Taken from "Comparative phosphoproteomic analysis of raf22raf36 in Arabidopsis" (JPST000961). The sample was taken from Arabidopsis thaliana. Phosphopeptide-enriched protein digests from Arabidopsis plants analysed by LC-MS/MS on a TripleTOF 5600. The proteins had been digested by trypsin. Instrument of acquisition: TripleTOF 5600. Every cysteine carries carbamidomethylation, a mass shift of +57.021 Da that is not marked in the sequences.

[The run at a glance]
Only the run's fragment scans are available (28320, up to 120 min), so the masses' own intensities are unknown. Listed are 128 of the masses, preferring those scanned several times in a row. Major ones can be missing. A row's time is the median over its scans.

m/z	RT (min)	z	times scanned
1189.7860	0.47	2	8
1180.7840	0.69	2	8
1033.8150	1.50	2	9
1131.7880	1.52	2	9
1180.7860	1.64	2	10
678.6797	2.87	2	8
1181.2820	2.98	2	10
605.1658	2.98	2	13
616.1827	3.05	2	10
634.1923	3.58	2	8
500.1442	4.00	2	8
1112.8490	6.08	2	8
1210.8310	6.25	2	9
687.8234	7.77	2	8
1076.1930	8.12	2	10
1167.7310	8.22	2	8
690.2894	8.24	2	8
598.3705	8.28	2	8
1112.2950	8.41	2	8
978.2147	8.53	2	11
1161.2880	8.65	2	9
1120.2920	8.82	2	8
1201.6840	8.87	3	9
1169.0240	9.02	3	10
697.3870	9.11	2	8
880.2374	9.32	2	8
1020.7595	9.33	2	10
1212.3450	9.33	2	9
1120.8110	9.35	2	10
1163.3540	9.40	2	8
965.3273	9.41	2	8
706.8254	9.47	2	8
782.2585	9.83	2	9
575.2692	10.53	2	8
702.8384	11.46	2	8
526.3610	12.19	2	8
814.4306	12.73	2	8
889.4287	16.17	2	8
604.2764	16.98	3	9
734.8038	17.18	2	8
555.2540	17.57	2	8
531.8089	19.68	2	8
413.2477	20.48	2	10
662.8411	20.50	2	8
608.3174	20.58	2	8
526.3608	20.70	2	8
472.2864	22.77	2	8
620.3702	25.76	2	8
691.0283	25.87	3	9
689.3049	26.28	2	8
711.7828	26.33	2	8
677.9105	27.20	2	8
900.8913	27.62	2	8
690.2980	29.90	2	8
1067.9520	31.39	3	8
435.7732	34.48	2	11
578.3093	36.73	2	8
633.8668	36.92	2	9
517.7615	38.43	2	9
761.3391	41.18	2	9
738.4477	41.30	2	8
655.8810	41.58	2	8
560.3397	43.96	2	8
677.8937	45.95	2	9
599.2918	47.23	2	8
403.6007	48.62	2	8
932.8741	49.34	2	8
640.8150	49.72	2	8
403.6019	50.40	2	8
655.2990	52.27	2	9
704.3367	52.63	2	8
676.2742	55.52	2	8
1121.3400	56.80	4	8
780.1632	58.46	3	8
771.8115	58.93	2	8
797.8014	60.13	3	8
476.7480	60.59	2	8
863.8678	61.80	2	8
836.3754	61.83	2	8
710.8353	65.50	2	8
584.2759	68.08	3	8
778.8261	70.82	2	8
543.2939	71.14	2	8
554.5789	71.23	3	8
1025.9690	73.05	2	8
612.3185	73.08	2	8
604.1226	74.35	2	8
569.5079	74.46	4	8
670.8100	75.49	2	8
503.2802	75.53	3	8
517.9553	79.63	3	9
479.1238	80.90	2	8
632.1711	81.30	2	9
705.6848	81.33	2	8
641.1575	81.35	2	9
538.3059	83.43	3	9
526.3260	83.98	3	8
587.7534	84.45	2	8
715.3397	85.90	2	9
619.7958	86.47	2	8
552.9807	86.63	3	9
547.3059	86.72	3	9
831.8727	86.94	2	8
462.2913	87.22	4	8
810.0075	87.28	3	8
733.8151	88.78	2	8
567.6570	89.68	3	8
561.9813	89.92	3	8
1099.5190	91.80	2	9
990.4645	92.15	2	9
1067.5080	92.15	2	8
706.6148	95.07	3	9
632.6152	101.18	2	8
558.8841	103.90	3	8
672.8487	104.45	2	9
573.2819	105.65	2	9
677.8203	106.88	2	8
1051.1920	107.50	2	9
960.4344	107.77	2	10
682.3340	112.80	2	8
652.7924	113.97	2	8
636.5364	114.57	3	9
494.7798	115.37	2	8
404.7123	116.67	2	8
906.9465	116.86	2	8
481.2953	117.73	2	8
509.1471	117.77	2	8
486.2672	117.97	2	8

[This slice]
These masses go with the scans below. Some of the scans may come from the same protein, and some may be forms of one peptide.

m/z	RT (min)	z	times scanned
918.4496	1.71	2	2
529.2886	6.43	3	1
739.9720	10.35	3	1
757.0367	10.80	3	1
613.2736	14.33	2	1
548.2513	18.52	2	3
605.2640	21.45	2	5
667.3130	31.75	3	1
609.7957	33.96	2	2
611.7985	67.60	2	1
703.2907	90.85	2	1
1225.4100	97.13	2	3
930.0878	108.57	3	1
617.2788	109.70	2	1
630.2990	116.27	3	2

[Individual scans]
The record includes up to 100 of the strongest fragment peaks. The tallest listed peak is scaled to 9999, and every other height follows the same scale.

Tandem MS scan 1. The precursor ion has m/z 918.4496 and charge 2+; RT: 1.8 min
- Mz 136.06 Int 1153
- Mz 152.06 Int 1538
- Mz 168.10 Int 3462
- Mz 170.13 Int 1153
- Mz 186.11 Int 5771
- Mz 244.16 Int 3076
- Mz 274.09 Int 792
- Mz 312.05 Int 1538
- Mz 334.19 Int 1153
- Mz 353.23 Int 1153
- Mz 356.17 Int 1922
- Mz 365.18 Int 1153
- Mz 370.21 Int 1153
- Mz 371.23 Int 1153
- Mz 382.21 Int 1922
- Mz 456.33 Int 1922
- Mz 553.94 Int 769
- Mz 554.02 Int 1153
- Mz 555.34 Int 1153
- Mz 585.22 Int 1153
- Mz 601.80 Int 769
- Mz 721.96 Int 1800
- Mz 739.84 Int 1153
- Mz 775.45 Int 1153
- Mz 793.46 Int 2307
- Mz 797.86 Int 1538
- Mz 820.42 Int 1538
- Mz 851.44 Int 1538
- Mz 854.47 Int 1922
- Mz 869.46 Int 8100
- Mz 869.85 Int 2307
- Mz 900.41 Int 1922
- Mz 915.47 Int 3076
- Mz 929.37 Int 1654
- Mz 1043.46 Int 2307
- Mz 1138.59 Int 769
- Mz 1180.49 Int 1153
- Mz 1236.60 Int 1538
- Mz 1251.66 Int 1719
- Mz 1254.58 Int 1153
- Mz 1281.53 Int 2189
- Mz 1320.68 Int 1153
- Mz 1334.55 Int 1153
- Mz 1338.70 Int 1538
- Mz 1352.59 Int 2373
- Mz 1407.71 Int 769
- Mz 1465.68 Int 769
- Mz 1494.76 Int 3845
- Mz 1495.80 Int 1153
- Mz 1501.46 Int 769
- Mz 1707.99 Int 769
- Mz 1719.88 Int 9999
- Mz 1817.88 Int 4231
Proposed sequence: KLEIATHNSGSLSSS[Phospho]PK
Chance of being right: 0.85
Not ruled out: KLEIATHNSGSLSS[Phospho]SPK, probability 0.10
Positional isomers that this scan does not fully resolve.
Protein: MA3 DOMAIN-CONTAINING TRANSLATION REGULATORY FACTOR 1 (MRF1, Q94BR1)
Ions assigned for the first candidate: 869.46 = parent-H3PO4 2+, 1494.76 = b15-H3PO4, 244.16 = y2, 1352.59 = y13, 793.46 = b7, 1043.46 = y10, 1281.53 = y12, 1251.66 = b12, 797.86 = y15 2+, 1338.70 = b13, 371.23 = b3, 555.34 = b5, 585.22 = y5, 775.45 = b7-H2O, 1180.49 = y11, 1254.58 = y13-H3PO4, 1320.68 = b13-H2O, 1138.59 = b11, 1407.71 = b14-H2O, 1465.68 = y14

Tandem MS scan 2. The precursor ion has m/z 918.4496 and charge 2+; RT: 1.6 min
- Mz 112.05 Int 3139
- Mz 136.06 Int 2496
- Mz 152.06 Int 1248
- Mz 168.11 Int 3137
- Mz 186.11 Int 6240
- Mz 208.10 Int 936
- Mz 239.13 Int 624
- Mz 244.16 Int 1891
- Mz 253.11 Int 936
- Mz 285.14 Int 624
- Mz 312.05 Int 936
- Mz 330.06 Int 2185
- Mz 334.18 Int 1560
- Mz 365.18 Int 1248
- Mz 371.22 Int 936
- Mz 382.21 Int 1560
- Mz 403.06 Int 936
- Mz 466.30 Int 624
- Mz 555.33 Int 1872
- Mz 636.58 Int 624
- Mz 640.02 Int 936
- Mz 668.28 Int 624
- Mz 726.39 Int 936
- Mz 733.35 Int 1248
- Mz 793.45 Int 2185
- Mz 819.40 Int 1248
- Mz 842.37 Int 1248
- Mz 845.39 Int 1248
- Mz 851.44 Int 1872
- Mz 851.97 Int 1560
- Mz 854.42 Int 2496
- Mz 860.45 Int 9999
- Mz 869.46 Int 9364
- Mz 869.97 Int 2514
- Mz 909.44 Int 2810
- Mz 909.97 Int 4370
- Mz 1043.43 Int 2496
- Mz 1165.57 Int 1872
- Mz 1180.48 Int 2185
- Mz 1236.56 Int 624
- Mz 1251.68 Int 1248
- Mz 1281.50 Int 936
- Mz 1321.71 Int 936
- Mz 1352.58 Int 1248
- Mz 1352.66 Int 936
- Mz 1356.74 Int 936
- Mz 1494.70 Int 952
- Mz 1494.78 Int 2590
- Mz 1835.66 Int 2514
Proposed sequence: KLEIATHNSGSLSSS[Phospho]PK
Chance of being right: 0.45
Not ruled out: KLEIATHNSGSLSS[Phospho]SPK, probability 0.25; KLEIATHNSGSLS[Phospho]SSPK, probability 0.15; KLEIATHNSGS[Phospho]LSSSPK, probability 0.05
Positional isomers that this scan does not fully resolve.
Protein: MA3 DOMAIN-CONTAINING TRANSLATION REGULATORY FACTOR 1 (MRF1, Q94BR1)
Ions assigned for the first candidate: 869.46 = parent-H3PO4 2+, 909.44 = parent-H2O 2+, 1494.78 = b15-H3PO4, 1043.43 = y10, 793.45 = b7, 1180.48 = y11, 733.35 = y14 2+, 842.37 = y8, 845.39 = b16 2+, 1251.68 = b12, 1352.58 = y13, 371.22 = b3, 466.30 = b4-H2O, 668.28 = y13-NH3 2+

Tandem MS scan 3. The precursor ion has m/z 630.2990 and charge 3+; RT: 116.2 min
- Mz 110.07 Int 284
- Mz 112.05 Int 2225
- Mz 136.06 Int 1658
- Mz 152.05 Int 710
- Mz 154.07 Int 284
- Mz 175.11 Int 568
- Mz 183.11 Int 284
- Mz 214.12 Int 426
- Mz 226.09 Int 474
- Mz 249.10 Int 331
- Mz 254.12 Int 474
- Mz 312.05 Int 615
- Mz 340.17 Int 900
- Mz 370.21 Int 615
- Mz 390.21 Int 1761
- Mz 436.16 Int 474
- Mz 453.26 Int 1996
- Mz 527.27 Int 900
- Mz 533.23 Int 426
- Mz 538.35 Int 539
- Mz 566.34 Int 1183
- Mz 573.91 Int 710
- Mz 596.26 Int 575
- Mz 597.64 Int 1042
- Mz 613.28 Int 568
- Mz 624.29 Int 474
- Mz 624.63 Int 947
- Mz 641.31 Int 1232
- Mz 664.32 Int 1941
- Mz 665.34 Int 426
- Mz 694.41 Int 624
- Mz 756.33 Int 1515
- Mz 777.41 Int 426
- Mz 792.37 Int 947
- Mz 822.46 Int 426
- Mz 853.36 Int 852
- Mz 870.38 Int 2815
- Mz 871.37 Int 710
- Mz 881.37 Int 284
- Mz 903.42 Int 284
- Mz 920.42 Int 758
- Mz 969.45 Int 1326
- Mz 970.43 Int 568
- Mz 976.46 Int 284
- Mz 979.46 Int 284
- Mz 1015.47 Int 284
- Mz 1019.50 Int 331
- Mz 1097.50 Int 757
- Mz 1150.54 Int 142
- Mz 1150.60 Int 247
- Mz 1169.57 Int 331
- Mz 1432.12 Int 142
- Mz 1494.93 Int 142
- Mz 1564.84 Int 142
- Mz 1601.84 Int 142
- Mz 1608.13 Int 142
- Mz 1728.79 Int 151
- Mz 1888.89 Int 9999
Proposed sequence: NRS[Phospho]LIQQVNDNHQSR
Chance of being right: 0.99
Protein: Protein EARLY FLOWERING 4 (ELF4, O04211)
Ions assigned: 870.38 = y7, 453.26 = b4-H3PO4, 664.32 = b5, 390.21 = y3, 756.33 = y6, 969.45 = y8, 641.31 = y5, 566.34 = b5-H3PO4, 597.64 = parent-H3PO4 3+, 624.63 = parent-NH3 3+, 792.37 = b6, 340.17 = b3-H3PO4, 527.27 = y4, 853.36 = y7-NH3, 1097.50 = y9, 694.41 = b6-H3PO4, 613.28 = y10 2+, 254.12 = b2-NH3, 624.29 = parent-H2O 3+, 214.12 = int VN, 533.23 = b4-H2O, 822.46 = b7-H3PO4, 1019.50 = b8, 110.07 = imm(H), 903.42 = b7-NH3, 1150.60 = b10-H3PO4

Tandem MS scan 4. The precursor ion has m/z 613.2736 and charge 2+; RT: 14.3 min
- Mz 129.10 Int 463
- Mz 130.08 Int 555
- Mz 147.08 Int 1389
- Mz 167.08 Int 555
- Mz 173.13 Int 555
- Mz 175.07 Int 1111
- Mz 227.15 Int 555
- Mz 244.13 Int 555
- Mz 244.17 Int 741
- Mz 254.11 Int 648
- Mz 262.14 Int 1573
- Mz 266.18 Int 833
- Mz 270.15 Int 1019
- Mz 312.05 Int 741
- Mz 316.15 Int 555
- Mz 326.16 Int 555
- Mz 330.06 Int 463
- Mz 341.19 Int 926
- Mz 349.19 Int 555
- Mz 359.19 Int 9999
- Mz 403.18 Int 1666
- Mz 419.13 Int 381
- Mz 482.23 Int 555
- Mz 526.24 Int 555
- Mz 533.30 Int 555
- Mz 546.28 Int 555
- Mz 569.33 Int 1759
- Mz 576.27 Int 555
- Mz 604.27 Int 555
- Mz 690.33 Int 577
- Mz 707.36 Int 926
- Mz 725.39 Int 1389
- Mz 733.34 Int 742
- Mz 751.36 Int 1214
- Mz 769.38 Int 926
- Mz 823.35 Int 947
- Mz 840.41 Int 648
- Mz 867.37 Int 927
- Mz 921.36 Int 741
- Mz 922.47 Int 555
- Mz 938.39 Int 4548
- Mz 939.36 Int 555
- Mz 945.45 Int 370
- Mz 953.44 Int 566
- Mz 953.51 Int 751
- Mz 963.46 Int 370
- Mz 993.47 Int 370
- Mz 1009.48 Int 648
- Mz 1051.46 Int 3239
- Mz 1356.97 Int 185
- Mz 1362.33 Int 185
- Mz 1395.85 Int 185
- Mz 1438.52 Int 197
Proposed sequence: SSLDSS[Phospho]PIPDK
Chance of being right: 0.85
Not ruled out: SSLDS[Phospho]SPIPDK, probability 0.15
Positional isomers that this scan does not fully resolve.
Protein: J domain-containing protein required for chloroplast accumulation response 1 (JAC1, Q9C9Q4)
Ions assigned for the first candidate: 359.19 = y3, 938.39 = y8, 1051.46 = y9, 569.33 = y5, 403.18 = b4, 262.14 = y2, 147.08 = a2, 725.39 = y7-H3PO4, 175.07 = b2, 270.15 = b3-H2O, 823.35 = y7, 769.38 = b8-H3PO4, 921.36 = y8-NH3, 840.41 = y8-H3PO4, 130.08 = y1-NH3, 244.13 = y2-H2O, 316.15 = int SLD, 526.24 = y9 2+, 604.27 = parent-H2O 2+, 129.10 = y1-H2O

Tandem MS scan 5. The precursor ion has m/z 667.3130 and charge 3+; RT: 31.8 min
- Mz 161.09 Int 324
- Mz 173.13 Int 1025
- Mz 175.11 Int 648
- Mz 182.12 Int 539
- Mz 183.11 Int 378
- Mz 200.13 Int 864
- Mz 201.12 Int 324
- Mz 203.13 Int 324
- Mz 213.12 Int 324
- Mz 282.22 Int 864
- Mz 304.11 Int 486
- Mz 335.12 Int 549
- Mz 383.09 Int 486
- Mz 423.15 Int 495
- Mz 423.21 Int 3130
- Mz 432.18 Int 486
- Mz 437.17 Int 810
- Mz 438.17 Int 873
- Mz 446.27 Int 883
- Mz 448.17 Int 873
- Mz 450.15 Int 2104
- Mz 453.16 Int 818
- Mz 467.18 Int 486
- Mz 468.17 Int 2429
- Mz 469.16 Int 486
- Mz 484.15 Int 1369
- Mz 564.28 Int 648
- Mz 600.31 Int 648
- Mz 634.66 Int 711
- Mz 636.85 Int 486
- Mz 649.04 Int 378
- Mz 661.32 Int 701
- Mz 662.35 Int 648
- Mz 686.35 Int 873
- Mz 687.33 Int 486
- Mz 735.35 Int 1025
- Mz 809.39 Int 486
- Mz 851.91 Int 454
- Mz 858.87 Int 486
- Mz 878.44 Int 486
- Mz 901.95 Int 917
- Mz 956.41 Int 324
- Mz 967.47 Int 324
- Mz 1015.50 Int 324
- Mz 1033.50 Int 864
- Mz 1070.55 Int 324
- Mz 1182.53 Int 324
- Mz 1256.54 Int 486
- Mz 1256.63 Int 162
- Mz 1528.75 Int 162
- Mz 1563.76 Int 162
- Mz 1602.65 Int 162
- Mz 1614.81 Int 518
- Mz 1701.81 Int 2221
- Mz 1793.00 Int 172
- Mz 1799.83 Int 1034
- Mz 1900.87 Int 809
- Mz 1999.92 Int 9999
Proposed sequence: VTSNEVTRHS[Phospho]FSESALR
Chance of being right: 0.85
Not ruled out: VTSNEVT[Phospho]RHSFSESALR, probability 0.05
Positional isomers that this scan does not fully resolve.
Protein: J domain-containing protein required for chloroplast accumulation response 1 (JAC1, Q9C9Q4)
Ions assigned for the first candidate: 1999.92 = parent, 1701.81 = y15-H3PO4, 1799.83 = y15, 173.13 = a2, 735.35 = y12 2+, 901.95 = y16-H3PO4 2+, 446.27 = y4, 686.35 = y12-H3PO4 2+, 1900.87 = y16, 634.66 = parent-H3PO4 3+, 661.32 = parent-H2O 3+, 662.35 = y6, 1614.81 = y14-H3PO4, 878.44 = y8-H3PO4, 183.11 = b2-H2O, 201.12 = b2, 1015.50 = y9-H3PO4

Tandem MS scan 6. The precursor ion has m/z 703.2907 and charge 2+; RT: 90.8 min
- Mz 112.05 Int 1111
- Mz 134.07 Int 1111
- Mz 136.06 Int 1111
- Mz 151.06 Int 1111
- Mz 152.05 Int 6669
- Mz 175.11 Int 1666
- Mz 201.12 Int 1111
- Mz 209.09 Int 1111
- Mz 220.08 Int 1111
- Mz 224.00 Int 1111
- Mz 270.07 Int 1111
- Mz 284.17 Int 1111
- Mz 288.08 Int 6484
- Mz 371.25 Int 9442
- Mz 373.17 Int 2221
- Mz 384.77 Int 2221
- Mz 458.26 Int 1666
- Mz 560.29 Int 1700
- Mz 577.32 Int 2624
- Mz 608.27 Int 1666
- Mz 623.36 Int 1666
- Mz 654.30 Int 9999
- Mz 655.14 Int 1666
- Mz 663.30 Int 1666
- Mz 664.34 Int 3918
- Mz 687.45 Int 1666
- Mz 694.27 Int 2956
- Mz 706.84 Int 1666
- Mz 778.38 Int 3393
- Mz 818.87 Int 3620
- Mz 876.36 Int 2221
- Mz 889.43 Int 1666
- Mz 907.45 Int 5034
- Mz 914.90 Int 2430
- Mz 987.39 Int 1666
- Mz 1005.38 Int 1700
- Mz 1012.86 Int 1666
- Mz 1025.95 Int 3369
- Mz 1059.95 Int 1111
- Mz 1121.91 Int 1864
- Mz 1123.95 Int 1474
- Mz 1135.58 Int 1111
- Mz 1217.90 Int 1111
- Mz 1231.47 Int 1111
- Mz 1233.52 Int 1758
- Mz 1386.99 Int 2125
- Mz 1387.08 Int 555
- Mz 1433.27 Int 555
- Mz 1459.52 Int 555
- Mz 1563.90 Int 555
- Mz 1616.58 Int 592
Proposed sequence: GDDLENSHS[Phospho]PVR
Chance of being right: 0.95
Protein: Uncharacterized protein F15G16.80 (F15G16.80, Q9M369)
Ions assigned: 654.30 = parent-H3PO4 2+, 371.25 = y3, 288.08 = b3, 907.45 = y8-H3PO4, 664.34 = y6-H3PO4, 778.38 = y7-H3PO4, 694.27 = parent-H2O 2+, 577.32 = y5-H3PO4, 876.36 = y7, 1233.52 = y10, 987.39 = y8-H2O, 270.07 = b3-H2O, 1231.47 = b11

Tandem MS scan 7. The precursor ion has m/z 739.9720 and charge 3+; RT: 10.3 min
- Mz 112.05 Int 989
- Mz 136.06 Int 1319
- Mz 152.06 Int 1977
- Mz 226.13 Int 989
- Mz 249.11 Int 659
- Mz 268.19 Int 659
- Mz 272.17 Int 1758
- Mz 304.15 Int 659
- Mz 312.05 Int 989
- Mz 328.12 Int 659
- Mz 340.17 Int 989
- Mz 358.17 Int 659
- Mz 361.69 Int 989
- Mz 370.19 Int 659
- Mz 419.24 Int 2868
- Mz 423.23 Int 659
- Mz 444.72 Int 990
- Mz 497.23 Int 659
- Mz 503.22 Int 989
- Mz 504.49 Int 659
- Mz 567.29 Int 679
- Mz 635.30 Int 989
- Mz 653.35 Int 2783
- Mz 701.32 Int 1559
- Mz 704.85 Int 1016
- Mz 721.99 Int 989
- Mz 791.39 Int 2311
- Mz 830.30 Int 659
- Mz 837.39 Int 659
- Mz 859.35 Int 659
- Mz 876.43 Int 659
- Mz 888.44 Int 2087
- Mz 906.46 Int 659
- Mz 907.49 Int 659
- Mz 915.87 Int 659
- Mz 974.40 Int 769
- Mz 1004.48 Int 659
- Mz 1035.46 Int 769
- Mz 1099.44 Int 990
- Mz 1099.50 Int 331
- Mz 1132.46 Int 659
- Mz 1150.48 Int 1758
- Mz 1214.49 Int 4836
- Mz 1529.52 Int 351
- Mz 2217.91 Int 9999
Proposed sequence: GAAASAHM[Oxidation]SSPDDPSS[Phospho]PHFPR
Chance of being right: 0.85
Protein: Uncharacterized protein F15G16.80 (F15G16.80, Q9M369)
Ions assigned: 2217.91 = parent, 1214.49 = b13, 419.24 = y3, 653.35 = y5, 272.17 = y2, 1150.48 = b13-CH4SO, 1099.44 = b12, 340.17 = b5-H2O, 361.69 = y6-H3PO4 2+, 974.40 = y17 2+, 1035.46 = b12-CH4SO, 328.12 = int PDD, 358.17 = b5, 906.46 = y8-H3PO4

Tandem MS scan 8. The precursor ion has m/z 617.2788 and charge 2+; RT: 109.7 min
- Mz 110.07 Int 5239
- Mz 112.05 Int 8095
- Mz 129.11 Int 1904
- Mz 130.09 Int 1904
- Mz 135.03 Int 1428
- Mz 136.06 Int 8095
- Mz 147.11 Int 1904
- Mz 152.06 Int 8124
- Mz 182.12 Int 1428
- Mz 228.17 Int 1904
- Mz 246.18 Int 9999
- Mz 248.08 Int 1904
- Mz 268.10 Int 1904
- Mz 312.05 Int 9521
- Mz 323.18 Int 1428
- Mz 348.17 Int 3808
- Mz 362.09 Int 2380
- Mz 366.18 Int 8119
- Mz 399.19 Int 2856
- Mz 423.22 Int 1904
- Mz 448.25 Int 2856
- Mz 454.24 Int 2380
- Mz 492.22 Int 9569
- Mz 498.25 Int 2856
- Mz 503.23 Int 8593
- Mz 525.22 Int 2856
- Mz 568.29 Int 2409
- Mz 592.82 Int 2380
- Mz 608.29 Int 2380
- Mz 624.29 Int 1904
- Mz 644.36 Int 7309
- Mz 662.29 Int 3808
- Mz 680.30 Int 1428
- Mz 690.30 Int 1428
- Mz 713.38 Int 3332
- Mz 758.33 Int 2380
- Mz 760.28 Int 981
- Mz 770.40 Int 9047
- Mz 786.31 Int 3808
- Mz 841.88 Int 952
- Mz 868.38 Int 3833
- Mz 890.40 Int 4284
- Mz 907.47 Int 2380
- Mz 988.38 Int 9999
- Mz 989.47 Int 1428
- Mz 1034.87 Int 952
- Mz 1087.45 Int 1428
Proposed sequence: DLHGS[Phospho]PVSDVK
Chance of being right: 0.99
Protein: At1g31870 (BUD13, Q9C6S8)
Ions assigned: 246.18 = y2, 988.38 = b9, 492.22 = b5-H3PO4, 770.40 = y8-H3PO4, 503.23 = y9 2+, 366.18 = b3, 644.36 = y6, 110.07 = imm(H), 890.40 = b9-H3PO4, 868.38 = y8, 348.17 = b3-H2O, 713.38 = y7-H3PO4, 448.25 = y4, 568.29 = parent-H3PO4 2+, 362.09 = int HGS[Phospho], 454.24 = y9-H3PO4 2+, 907.47 = y9-H3PO4, 130.09 = y1-NH3, 147.11 = y1, 228.17 = y2-H2O, 989.47 = b10-H3PO4, 1087.45 = b10

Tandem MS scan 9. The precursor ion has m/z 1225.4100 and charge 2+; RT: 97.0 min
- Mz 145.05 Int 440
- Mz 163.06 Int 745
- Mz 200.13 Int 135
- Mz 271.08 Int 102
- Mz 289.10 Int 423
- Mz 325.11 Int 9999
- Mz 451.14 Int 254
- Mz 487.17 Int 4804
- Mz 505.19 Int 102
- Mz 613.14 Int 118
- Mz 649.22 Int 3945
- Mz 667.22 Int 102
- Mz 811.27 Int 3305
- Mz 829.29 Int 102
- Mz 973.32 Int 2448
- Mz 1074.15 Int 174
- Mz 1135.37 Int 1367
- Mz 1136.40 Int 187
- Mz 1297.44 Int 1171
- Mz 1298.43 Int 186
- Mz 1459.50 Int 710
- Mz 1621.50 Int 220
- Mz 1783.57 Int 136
Proposed sequence: no reliable match

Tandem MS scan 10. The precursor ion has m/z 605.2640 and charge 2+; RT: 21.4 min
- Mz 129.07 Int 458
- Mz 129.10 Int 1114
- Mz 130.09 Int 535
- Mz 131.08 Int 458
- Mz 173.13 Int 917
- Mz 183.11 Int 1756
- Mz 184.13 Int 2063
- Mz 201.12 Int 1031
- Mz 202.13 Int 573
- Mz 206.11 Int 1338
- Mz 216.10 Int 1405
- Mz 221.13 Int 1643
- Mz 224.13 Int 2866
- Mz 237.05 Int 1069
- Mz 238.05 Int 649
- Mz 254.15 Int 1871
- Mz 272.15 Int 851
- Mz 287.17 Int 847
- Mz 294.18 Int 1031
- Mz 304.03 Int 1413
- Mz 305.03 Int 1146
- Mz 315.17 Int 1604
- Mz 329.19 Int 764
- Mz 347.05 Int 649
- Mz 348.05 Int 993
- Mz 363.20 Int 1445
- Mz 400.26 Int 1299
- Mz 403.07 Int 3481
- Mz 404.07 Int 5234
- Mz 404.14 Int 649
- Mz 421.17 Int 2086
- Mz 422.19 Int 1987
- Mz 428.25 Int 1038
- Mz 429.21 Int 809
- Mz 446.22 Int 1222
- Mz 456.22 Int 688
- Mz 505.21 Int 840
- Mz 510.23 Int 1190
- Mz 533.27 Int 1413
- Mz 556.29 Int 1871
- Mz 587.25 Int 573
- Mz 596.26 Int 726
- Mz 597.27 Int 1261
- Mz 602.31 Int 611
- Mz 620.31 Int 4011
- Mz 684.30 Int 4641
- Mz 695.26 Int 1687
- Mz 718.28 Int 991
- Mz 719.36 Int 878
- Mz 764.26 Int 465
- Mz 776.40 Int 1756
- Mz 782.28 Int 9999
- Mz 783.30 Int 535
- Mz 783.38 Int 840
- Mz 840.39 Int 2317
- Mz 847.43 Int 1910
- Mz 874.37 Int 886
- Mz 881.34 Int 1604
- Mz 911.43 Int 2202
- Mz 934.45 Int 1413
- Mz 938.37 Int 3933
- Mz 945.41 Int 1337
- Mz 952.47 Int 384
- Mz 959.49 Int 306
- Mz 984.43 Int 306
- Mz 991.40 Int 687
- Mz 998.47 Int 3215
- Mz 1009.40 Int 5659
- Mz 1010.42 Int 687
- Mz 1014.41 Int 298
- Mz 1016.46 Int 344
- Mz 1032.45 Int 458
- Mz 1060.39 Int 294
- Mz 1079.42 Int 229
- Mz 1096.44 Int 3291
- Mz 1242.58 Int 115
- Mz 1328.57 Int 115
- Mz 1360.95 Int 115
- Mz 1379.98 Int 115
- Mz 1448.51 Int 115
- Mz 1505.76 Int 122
Proposed sequence: ISAGVSSM[Oxidation]S[Phospho]FK
Chance of being right: 0.98
Protein: TOM1-like protein 1 (TOL1, Q9LFL3)
Ions assigned: 782.28 = y6, 1009.40 = y9, 684.30 = y6-H3PO4, 938.37 = y8, 1096.44 = y10, 998.47 = y10-H3PO4, 840.39 = y8-H3PO4, 911.43 = y9-H3PO4, 421.17 = int VSSM[Oxidation], 254.15 = b3-H2O, 556.29 = parent-H3PO4 2+, 183.11 = b2-H2O, 695.26 = y5, 315.17 = int SAGV, 881.34 = y7, 363.20 = y3-H3PO4, 216.10 = int SAG, 945.41 = y9-CH4SO, 400.26 = a5, 597.27 = y5-H3PO4, 510.23 = y4-H3PO4, 129.10 = y1-H2O, 428.25 = b5, 201.12 = b2, 294.18 = y2, 718.28 = y6-CH4SO, 173.13 = a2, 874.37 = y8-CH4SO, 505.21 = y9 2+, 783.38 = y7-H3PO4, 596.26 = parent-H2O 2+, 456.22 = y9-H3PO4 2+, 991.40 = y9-H2O, 602.31 = b7, 130.09 = y1-NH3, 764.26 = y6-H2O, 129.07 = int AG, 1079.42 = y10-NH3

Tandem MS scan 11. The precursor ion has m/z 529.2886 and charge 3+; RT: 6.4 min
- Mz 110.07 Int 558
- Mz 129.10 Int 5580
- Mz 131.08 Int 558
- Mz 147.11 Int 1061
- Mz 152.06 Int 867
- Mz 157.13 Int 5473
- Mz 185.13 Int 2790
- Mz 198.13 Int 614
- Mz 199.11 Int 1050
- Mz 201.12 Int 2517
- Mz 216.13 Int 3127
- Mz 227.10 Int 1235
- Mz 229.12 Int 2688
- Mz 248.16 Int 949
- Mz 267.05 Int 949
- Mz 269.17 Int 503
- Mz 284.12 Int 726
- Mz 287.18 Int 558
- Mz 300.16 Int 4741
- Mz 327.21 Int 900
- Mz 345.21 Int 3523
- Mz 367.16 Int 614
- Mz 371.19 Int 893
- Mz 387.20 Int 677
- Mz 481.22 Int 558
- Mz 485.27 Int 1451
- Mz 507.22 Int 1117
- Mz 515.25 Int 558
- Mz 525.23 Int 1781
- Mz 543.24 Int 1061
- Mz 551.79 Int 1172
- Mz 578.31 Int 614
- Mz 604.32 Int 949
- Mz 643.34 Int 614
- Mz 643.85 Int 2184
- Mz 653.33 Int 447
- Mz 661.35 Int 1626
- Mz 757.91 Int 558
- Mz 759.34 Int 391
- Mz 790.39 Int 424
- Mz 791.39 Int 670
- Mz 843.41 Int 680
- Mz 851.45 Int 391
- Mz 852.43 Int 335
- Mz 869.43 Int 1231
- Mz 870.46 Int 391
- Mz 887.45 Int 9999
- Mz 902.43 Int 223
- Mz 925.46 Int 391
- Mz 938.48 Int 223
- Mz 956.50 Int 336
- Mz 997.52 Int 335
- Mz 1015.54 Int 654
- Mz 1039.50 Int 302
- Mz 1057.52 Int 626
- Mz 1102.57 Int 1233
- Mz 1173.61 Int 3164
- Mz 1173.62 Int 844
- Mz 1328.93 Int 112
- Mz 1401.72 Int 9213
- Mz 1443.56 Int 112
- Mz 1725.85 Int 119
Proposed sequence: ALDLASKPEGTGTPTK
Chance of being right: 0.90
Protein: Uncharacterized protein At2g37660, chloroplastic (At2g37660, O80934)
Ions assigned: 887.45 = y9, 1401.72 = y14, 129.10 = y1-H2O, 157.13 = a2, 300.16 = b3, 345.21 = y3, 1173.61 = y12, 216.13 = int SK, 185.13 = b2, 229.12 = int LD, 201.12 = int LD-CO, 643.85 = y13 2+, 661.35 = y7, 485.27 = y5-H2O, 227.10 = int PE, 1102.57 = y11, 869.43 = y9-H2O, 551.79 = y11 2+, 147.11 = y1, 543.24 = int PEGTGT, 199.11 = int TP, 248.16 = y2, 604.32 = y6, 327.21 = y3-H2O, 284.12 = int PEG, 1015.54 = y10, 578.31 = y12-H2O 2+, 643.34 = y7-H2O, 757.91 = y15 2+, 790.39 = y8, 997.52 = y10-H2O

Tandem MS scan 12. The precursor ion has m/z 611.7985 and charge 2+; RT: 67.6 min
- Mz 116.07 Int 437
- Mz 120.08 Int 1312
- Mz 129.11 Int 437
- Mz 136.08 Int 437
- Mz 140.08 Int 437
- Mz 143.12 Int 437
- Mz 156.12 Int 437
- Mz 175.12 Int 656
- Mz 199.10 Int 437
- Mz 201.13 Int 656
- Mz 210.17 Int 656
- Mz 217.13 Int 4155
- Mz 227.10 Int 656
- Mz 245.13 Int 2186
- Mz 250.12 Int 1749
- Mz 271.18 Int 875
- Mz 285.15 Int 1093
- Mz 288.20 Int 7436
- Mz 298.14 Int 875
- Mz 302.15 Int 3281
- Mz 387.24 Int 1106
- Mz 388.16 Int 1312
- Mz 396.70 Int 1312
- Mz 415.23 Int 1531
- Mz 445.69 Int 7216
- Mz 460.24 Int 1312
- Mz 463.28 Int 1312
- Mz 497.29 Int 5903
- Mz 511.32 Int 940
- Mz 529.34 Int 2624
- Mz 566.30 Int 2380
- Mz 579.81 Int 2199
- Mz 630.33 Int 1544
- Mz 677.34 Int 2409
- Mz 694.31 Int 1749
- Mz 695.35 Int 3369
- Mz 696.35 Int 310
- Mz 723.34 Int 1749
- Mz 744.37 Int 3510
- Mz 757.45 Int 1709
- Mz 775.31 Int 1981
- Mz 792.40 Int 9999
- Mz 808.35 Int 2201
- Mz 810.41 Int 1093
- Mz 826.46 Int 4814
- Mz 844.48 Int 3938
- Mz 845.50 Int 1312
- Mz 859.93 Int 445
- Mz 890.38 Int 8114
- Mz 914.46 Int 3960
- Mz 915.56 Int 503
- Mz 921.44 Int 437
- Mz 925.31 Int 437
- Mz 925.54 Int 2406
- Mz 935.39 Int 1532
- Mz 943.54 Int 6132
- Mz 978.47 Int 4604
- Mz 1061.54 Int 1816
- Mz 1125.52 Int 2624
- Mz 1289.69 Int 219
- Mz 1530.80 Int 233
Proposed sequence: no confident match

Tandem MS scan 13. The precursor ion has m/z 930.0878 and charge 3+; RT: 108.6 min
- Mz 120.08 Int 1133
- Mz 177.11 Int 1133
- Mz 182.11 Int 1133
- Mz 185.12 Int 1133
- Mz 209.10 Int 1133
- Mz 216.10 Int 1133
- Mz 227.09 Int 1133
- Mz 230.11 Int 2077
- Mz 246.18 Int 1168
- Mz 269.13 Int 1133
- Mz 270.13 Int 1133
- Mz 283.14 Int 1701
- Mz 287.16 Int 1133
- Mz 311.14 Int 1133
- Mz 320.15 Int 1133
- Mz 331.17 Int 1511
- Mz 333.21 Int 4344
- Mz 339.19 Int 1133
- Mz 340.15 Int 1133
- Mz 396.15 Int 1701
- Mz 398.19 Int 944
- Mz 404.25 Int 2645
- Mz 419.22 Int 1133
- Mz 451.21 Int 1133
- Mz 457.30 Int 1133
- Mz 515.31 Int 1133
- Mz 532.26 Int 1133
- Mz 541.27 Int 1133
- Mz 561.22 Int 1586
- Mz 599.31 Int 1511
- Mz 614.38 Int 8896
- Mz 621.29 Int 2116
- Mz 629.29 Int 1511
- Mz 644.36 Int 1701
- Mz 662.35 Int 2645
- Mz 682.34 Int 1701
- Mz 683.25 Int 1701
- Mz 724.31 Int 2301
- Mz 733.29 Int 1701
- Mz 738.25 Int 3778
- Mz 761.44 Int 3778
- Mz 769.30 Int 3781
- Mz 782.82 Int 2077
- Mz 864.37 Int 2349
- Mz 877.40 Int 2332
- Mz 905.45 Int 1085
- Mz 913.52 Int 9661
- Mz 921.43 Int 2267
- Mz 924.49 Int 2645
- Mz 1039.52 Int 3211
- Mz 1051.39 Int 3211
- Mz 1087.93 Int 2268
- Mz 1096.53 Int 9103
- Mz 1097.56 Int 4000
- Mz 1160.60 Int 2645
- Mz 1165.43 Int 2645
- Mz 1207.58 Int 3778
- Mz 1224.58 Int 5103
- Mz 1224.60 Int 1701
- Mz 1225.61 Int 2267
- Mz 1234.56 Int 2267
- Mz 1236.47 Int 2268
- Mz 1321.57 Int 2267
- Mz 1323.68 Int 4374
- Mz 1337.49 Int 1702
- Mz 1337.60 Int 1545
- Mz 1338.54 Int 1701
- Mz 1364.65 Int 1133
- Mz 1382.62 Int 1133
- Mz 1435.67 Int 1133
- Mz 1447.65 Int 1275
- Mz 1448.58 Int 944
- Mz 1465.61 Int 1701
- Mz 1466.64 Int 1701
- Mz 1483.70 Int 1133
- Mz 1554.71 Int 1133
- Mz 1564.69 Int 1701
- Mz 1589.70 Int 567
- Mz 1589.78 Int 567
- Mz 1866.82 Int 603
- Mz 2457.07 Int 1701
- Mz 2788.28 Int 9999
Proposed sequence: AGDST[Phospho]PEELANATQVQGDYM[Oxidation]PIASVK
Chance of being right: 0.70
Not ruled out: AGDS[Phospho]TPEELANATQVQGDYM[Oxidation]PIASVK, probability 0.25
Positional isomers that this scan does not fully resolve.
Protein: Large ribosomal subunit protein eL13x (RPL13D, Q9FF90)
Ions assigned for the first candidate: 1096.53 = y10, 614.38 = y6, 1323.68 = y12, 333.21 = y3, 769.30 = b8-H3PO4, 738.25 = b7, 1207.58 = y11-NH3, 1039.52 = y9, 1051.39 = b10, 404.25 = y4, 924.49 = y8, 1165.43 = b11, 1236.47 = b12, 1225.61 = y11 M+1, 1321.57 = y24-H2O 2+, 1224.60 = y11, 1465.61 = b14, 216.10 = a3, 1448.58 = b14-NH3

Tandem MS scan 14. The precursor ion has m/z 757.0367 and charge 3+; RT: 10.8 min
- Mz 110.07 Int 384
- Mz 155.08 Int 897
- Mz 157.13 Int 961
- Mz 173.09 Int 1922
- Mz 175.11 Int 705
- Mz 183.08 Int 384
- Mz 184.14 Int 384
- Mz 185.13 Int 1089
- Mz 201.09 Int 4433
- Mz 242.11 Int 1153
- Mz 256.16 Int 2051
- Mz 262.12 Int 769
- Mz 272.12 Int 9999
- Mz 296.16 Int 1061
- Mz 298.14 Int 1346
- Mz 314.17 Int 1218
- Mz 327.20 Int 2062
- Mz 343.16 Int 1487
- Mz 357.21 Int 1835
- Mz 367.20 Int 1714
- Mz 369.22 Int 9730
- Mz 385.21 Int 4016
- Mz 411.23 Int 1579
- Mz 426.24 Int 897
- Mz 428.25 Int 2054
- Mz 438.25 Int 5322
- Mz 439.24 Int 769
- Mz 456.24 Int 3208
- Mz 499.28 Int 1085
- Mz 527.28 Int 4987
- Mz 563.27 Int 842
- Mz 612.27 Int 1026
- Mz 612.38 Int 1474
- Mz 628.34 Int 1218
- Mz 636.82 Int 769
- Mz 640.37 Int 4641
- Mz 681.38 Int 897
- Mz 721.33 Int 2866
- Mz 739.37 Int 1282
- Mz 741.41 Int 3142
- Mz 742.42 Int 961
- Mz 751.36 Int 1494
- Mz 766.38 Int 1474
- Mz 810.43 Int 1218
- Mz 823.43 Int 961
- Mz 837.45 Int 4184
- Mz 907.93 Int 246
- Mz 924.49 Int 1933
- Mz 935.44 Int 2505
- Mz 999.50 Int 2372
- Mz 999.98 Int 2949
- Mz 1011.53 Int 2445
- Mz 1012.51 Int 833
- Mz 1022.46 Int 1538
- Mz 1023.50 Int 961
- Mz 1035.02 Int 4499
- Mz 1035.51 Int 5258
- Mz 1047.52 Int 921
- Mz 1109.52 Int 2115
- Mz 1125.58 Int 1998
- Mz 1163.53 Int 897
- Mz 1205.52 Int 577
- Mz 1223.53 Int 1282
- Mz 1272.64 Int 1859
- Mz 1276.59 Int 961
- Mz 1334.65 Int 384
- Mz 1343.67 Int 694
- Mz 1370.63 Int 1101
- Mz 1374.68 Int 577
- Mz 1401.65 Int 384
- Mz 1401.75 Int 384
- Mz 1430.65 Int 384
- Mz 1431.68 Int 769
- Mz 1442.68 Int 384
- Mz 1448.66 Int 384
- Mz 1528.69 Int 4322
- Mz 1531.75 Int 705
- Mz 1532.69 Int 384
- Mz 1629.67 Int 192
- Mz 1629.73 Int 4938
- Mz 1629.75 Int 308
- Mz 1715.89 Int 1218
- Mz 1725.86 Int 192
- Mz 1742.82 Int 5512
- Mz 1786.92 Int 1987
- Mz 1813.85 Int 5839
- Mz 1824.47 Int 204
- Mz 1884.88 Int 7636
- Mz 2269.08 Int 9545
Proposed sequence: AEALAALTSAFNSSPSSKS[Phospho]PPR
Chance of being right: 0.98
Protein: Villin-3 (VLN3, O81645)
Ions assigned: 272.12 = b3, 369.22 = y3, 2269.08 = parent, 1884.88 = y18, 1813.85 = y17, 1742.82 = y16, 438.25 = y4-H3PO4, 527.28 = b6, 1629.73 = y15, 640.37 = b7, 1035.02 = y20 2+, 201.09 = b2, 1528.69 = y14, 837.45 = y8-H3PO4, 385.21 = b4, 456.24 = b5, 741.41 = b8, 721.33 = y13 2+, 935.44 = y8, 1011.53 = y10-H3PO4, 999.50 = y19 2+, 1109.52 = y10, 327.20 = int ALAA, 428.25 = a5, 1125.58 = y11-H3PO4, 1786.92 = y18-H3PO4, 924.49 = y9-H3PO4, 1272.64 = y12-H3PO4, 367.20 = b4-H2O, 1022.46 = y9, 751.36 = y6, 766.38 = y15-H3PO4 2+, 1223.53 = y11, 314.17 = int EAL, 810.43 = b9-H2O, 1715.89 = b18-H2O, 1370.63 = y12, 185.13 = int AL, 499.28 = a6, 296.16 = int EAL-H2O, 612.27 = y11 2+, 157.13 = int AL-CO, 262.12 = int FN, 636.82 = y12-H3PO4 2+, 1531.75 = y15-H3PO4, 1343.67 = y13-H3PO4, 1205.52 = y11-H2O, 183.08 = b2-H2O, 1334.65 = b14

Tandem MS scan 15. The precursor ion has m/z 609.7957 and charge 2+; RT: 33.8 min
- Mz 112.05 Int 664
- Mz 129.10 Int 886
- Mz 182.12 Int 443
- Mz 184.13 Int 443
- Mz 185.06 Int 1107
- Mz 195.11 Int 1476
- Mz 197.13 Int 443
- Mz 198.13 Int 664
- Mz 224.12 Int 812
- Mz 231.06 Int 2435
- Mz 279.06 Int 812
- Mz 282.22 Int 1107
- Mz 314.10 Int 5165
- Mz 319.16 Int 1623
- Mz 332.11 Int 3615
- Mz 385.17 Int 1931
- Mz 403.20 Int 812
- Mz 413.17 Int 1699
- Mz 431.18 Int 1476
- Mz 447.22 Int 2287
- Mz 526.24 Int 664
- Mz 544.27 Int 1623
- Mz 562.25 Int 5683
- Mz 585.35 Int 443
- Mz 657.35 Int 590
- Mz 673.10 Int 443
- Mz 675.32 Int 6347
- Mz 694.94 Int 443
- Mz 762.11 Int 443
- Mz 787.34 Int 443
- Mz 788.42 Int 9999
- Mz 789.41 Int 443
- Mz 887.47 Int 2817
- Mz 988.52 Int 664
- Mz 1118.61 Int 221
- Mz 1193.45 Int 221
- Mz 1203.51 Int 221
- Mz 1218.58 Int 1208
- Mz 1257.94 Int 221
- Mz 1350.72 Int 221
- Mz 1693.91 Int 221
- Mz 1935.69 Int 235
Proposed sequence: DDTVILDGAGDK
Chance of being right: 0.99
Protein: Chaperonin CPN60, mitochondrial (CPN60, P29197)
Ions assigned: 788.42 = y8, 675.32 = y7, 562.25 = y6, 314.10 = b3-H2O, 332.11 = b3, 887.47 = y9, 231.06 = b2, 447.22 = y5, 413.17 = b4-H2O, 319.16 = y3, 544.27 = b5, 431.18 = b4, 1218.58 = parent, 129.10 = y1-H2O, 526.24 = b5-H2O, 988.52 = y10, 657.35 = b6

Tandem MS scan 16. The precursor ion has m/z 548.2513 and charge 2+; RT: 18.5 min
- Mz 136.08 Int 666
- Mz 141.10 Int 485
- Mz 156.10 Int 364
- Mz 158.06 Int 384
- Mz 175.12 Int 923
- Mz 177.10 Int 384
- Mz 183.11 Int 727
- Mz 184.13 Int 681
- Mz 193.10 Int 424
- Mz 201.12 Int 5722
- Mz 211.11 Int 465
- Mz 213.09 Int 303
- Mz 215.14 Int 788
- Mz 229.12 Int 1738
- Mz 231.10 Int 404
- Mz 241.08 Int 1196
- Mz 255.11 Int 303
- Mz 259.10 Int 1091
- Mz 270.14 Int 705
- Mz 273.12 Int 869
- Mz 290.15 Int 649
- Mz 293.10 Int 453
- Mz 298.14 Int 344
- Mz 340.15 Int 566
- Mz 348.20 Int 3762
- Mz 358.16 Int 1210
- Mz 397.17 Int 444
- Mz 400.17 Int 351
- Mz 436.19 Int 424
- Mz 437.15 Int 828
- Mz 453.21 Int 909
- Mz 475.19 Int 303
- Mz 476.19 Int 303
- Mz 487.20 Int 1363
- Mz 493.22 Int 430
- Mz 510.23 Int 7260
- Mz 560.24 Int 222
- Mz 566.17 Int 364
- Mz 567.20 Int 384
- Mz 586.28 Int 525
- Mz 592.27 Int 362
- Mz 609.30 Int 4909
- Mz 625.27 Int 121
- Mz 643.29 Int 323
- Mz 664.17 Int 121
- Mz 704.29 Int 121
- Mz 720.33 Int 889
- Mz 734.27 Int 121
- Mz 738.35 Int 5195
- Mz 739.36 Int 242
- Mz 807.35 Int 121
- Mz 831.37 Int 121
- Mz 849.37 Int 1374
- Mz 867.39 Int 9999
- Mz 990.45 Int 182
Proposed sequence: DIEEVGYDR
Chance of being right: 0.99
Protein: hypothetical protein (AT9943_LOCUS759, A0A5S9TFP6)
Ions assigned: 867.39 = y7, 510.23 = y4, 201.12 = a2, 738.35 = y6, 609.30 = y5, 229.12 = b2, 849.37 = y7-H2O, 487.20 = b4, 358.16 = b3, 241.08 = int EE-H2O, 259.10 = int EE, 175.12 = y1, 453.21 = y3, 720.33 = y6-H2O, 273.12 = y2-NH3, 136.08 = imm(Y), 290.15 = y2, 340.15 = b3-H2O, 586.28 = b5, 211.11 = b2-H2O, 436.19 = y3-NH3, 231.10 = int EE-CO, 592.27 = y5-NH3, 643.29 = b6

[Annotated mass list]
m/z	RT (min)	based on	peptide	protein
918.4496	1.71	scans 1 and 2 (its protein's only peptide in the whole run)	KLEIATHNSGSLSSS[Phospho]PK (site uncertain)	MRF1 (rests on one peptide)
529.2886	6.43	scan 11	ALDLASKPEGTGTPTK	At2g37660
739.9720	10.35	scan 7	GAAASAHM[Oxidation]SSPDDPSS[Phospho]PHFPR	F15G16.80
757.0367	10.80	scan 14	AEALAALTSAFNSSPSSKS[Phospho]PPR	VLN3
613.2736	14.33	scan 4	SSLDSS[Phospho]PIPDK (site uncertain)	JAC1
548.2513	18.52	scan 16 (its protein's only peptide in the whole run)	DIEEVGYDR	hypothetical protein (A0A5S9TFP6) (rests on one peptide)
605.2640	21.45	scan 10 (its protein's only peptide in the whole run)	ISAGVSSM[Oxidation]S[Phospho]FK	TOL1 (rests on one peptide)
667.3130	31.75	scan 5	VTSNEVTRHS[Phospho]FSESALR (site uncertain)	JAC1
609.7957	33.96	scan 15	DDTVILDGAGDK	CPN60
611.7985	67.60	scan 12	unknown	-
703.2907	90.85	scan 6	GDDLENSHS[Phospho]PVR	F15G16.80
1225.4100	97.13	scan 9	unknown	-
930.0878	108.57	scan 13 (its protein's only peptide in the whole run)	AGDST[Phospho]PEELANATQVQGDYM[Oxidation]PIASVK (site uncertain)	RPL13D (rests on one peptide)
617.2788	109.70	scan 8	DLHGS[Phospho]PVSDVK	BUD13
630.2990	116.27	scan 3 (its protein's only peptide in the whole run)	NRS[Phospho]LIQQVNDNHQSR	ELF4 (rests on one peptide)

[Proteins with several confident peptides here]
- Scans 4 and 5: 2 peptides of J domain-containing protein required for chloroplast accumulation response 1 (JAC1, Q9C9Q4). These scans cover residues 47-63 and 383-393 of its 651 residues.
- Scans 6 and 7: 2 peptides of Uncharacterized protein F15G16.80 (F15G16.80, Q9M369). These scans cover residues 765-776 and 1281-1301 of its 1388 residues.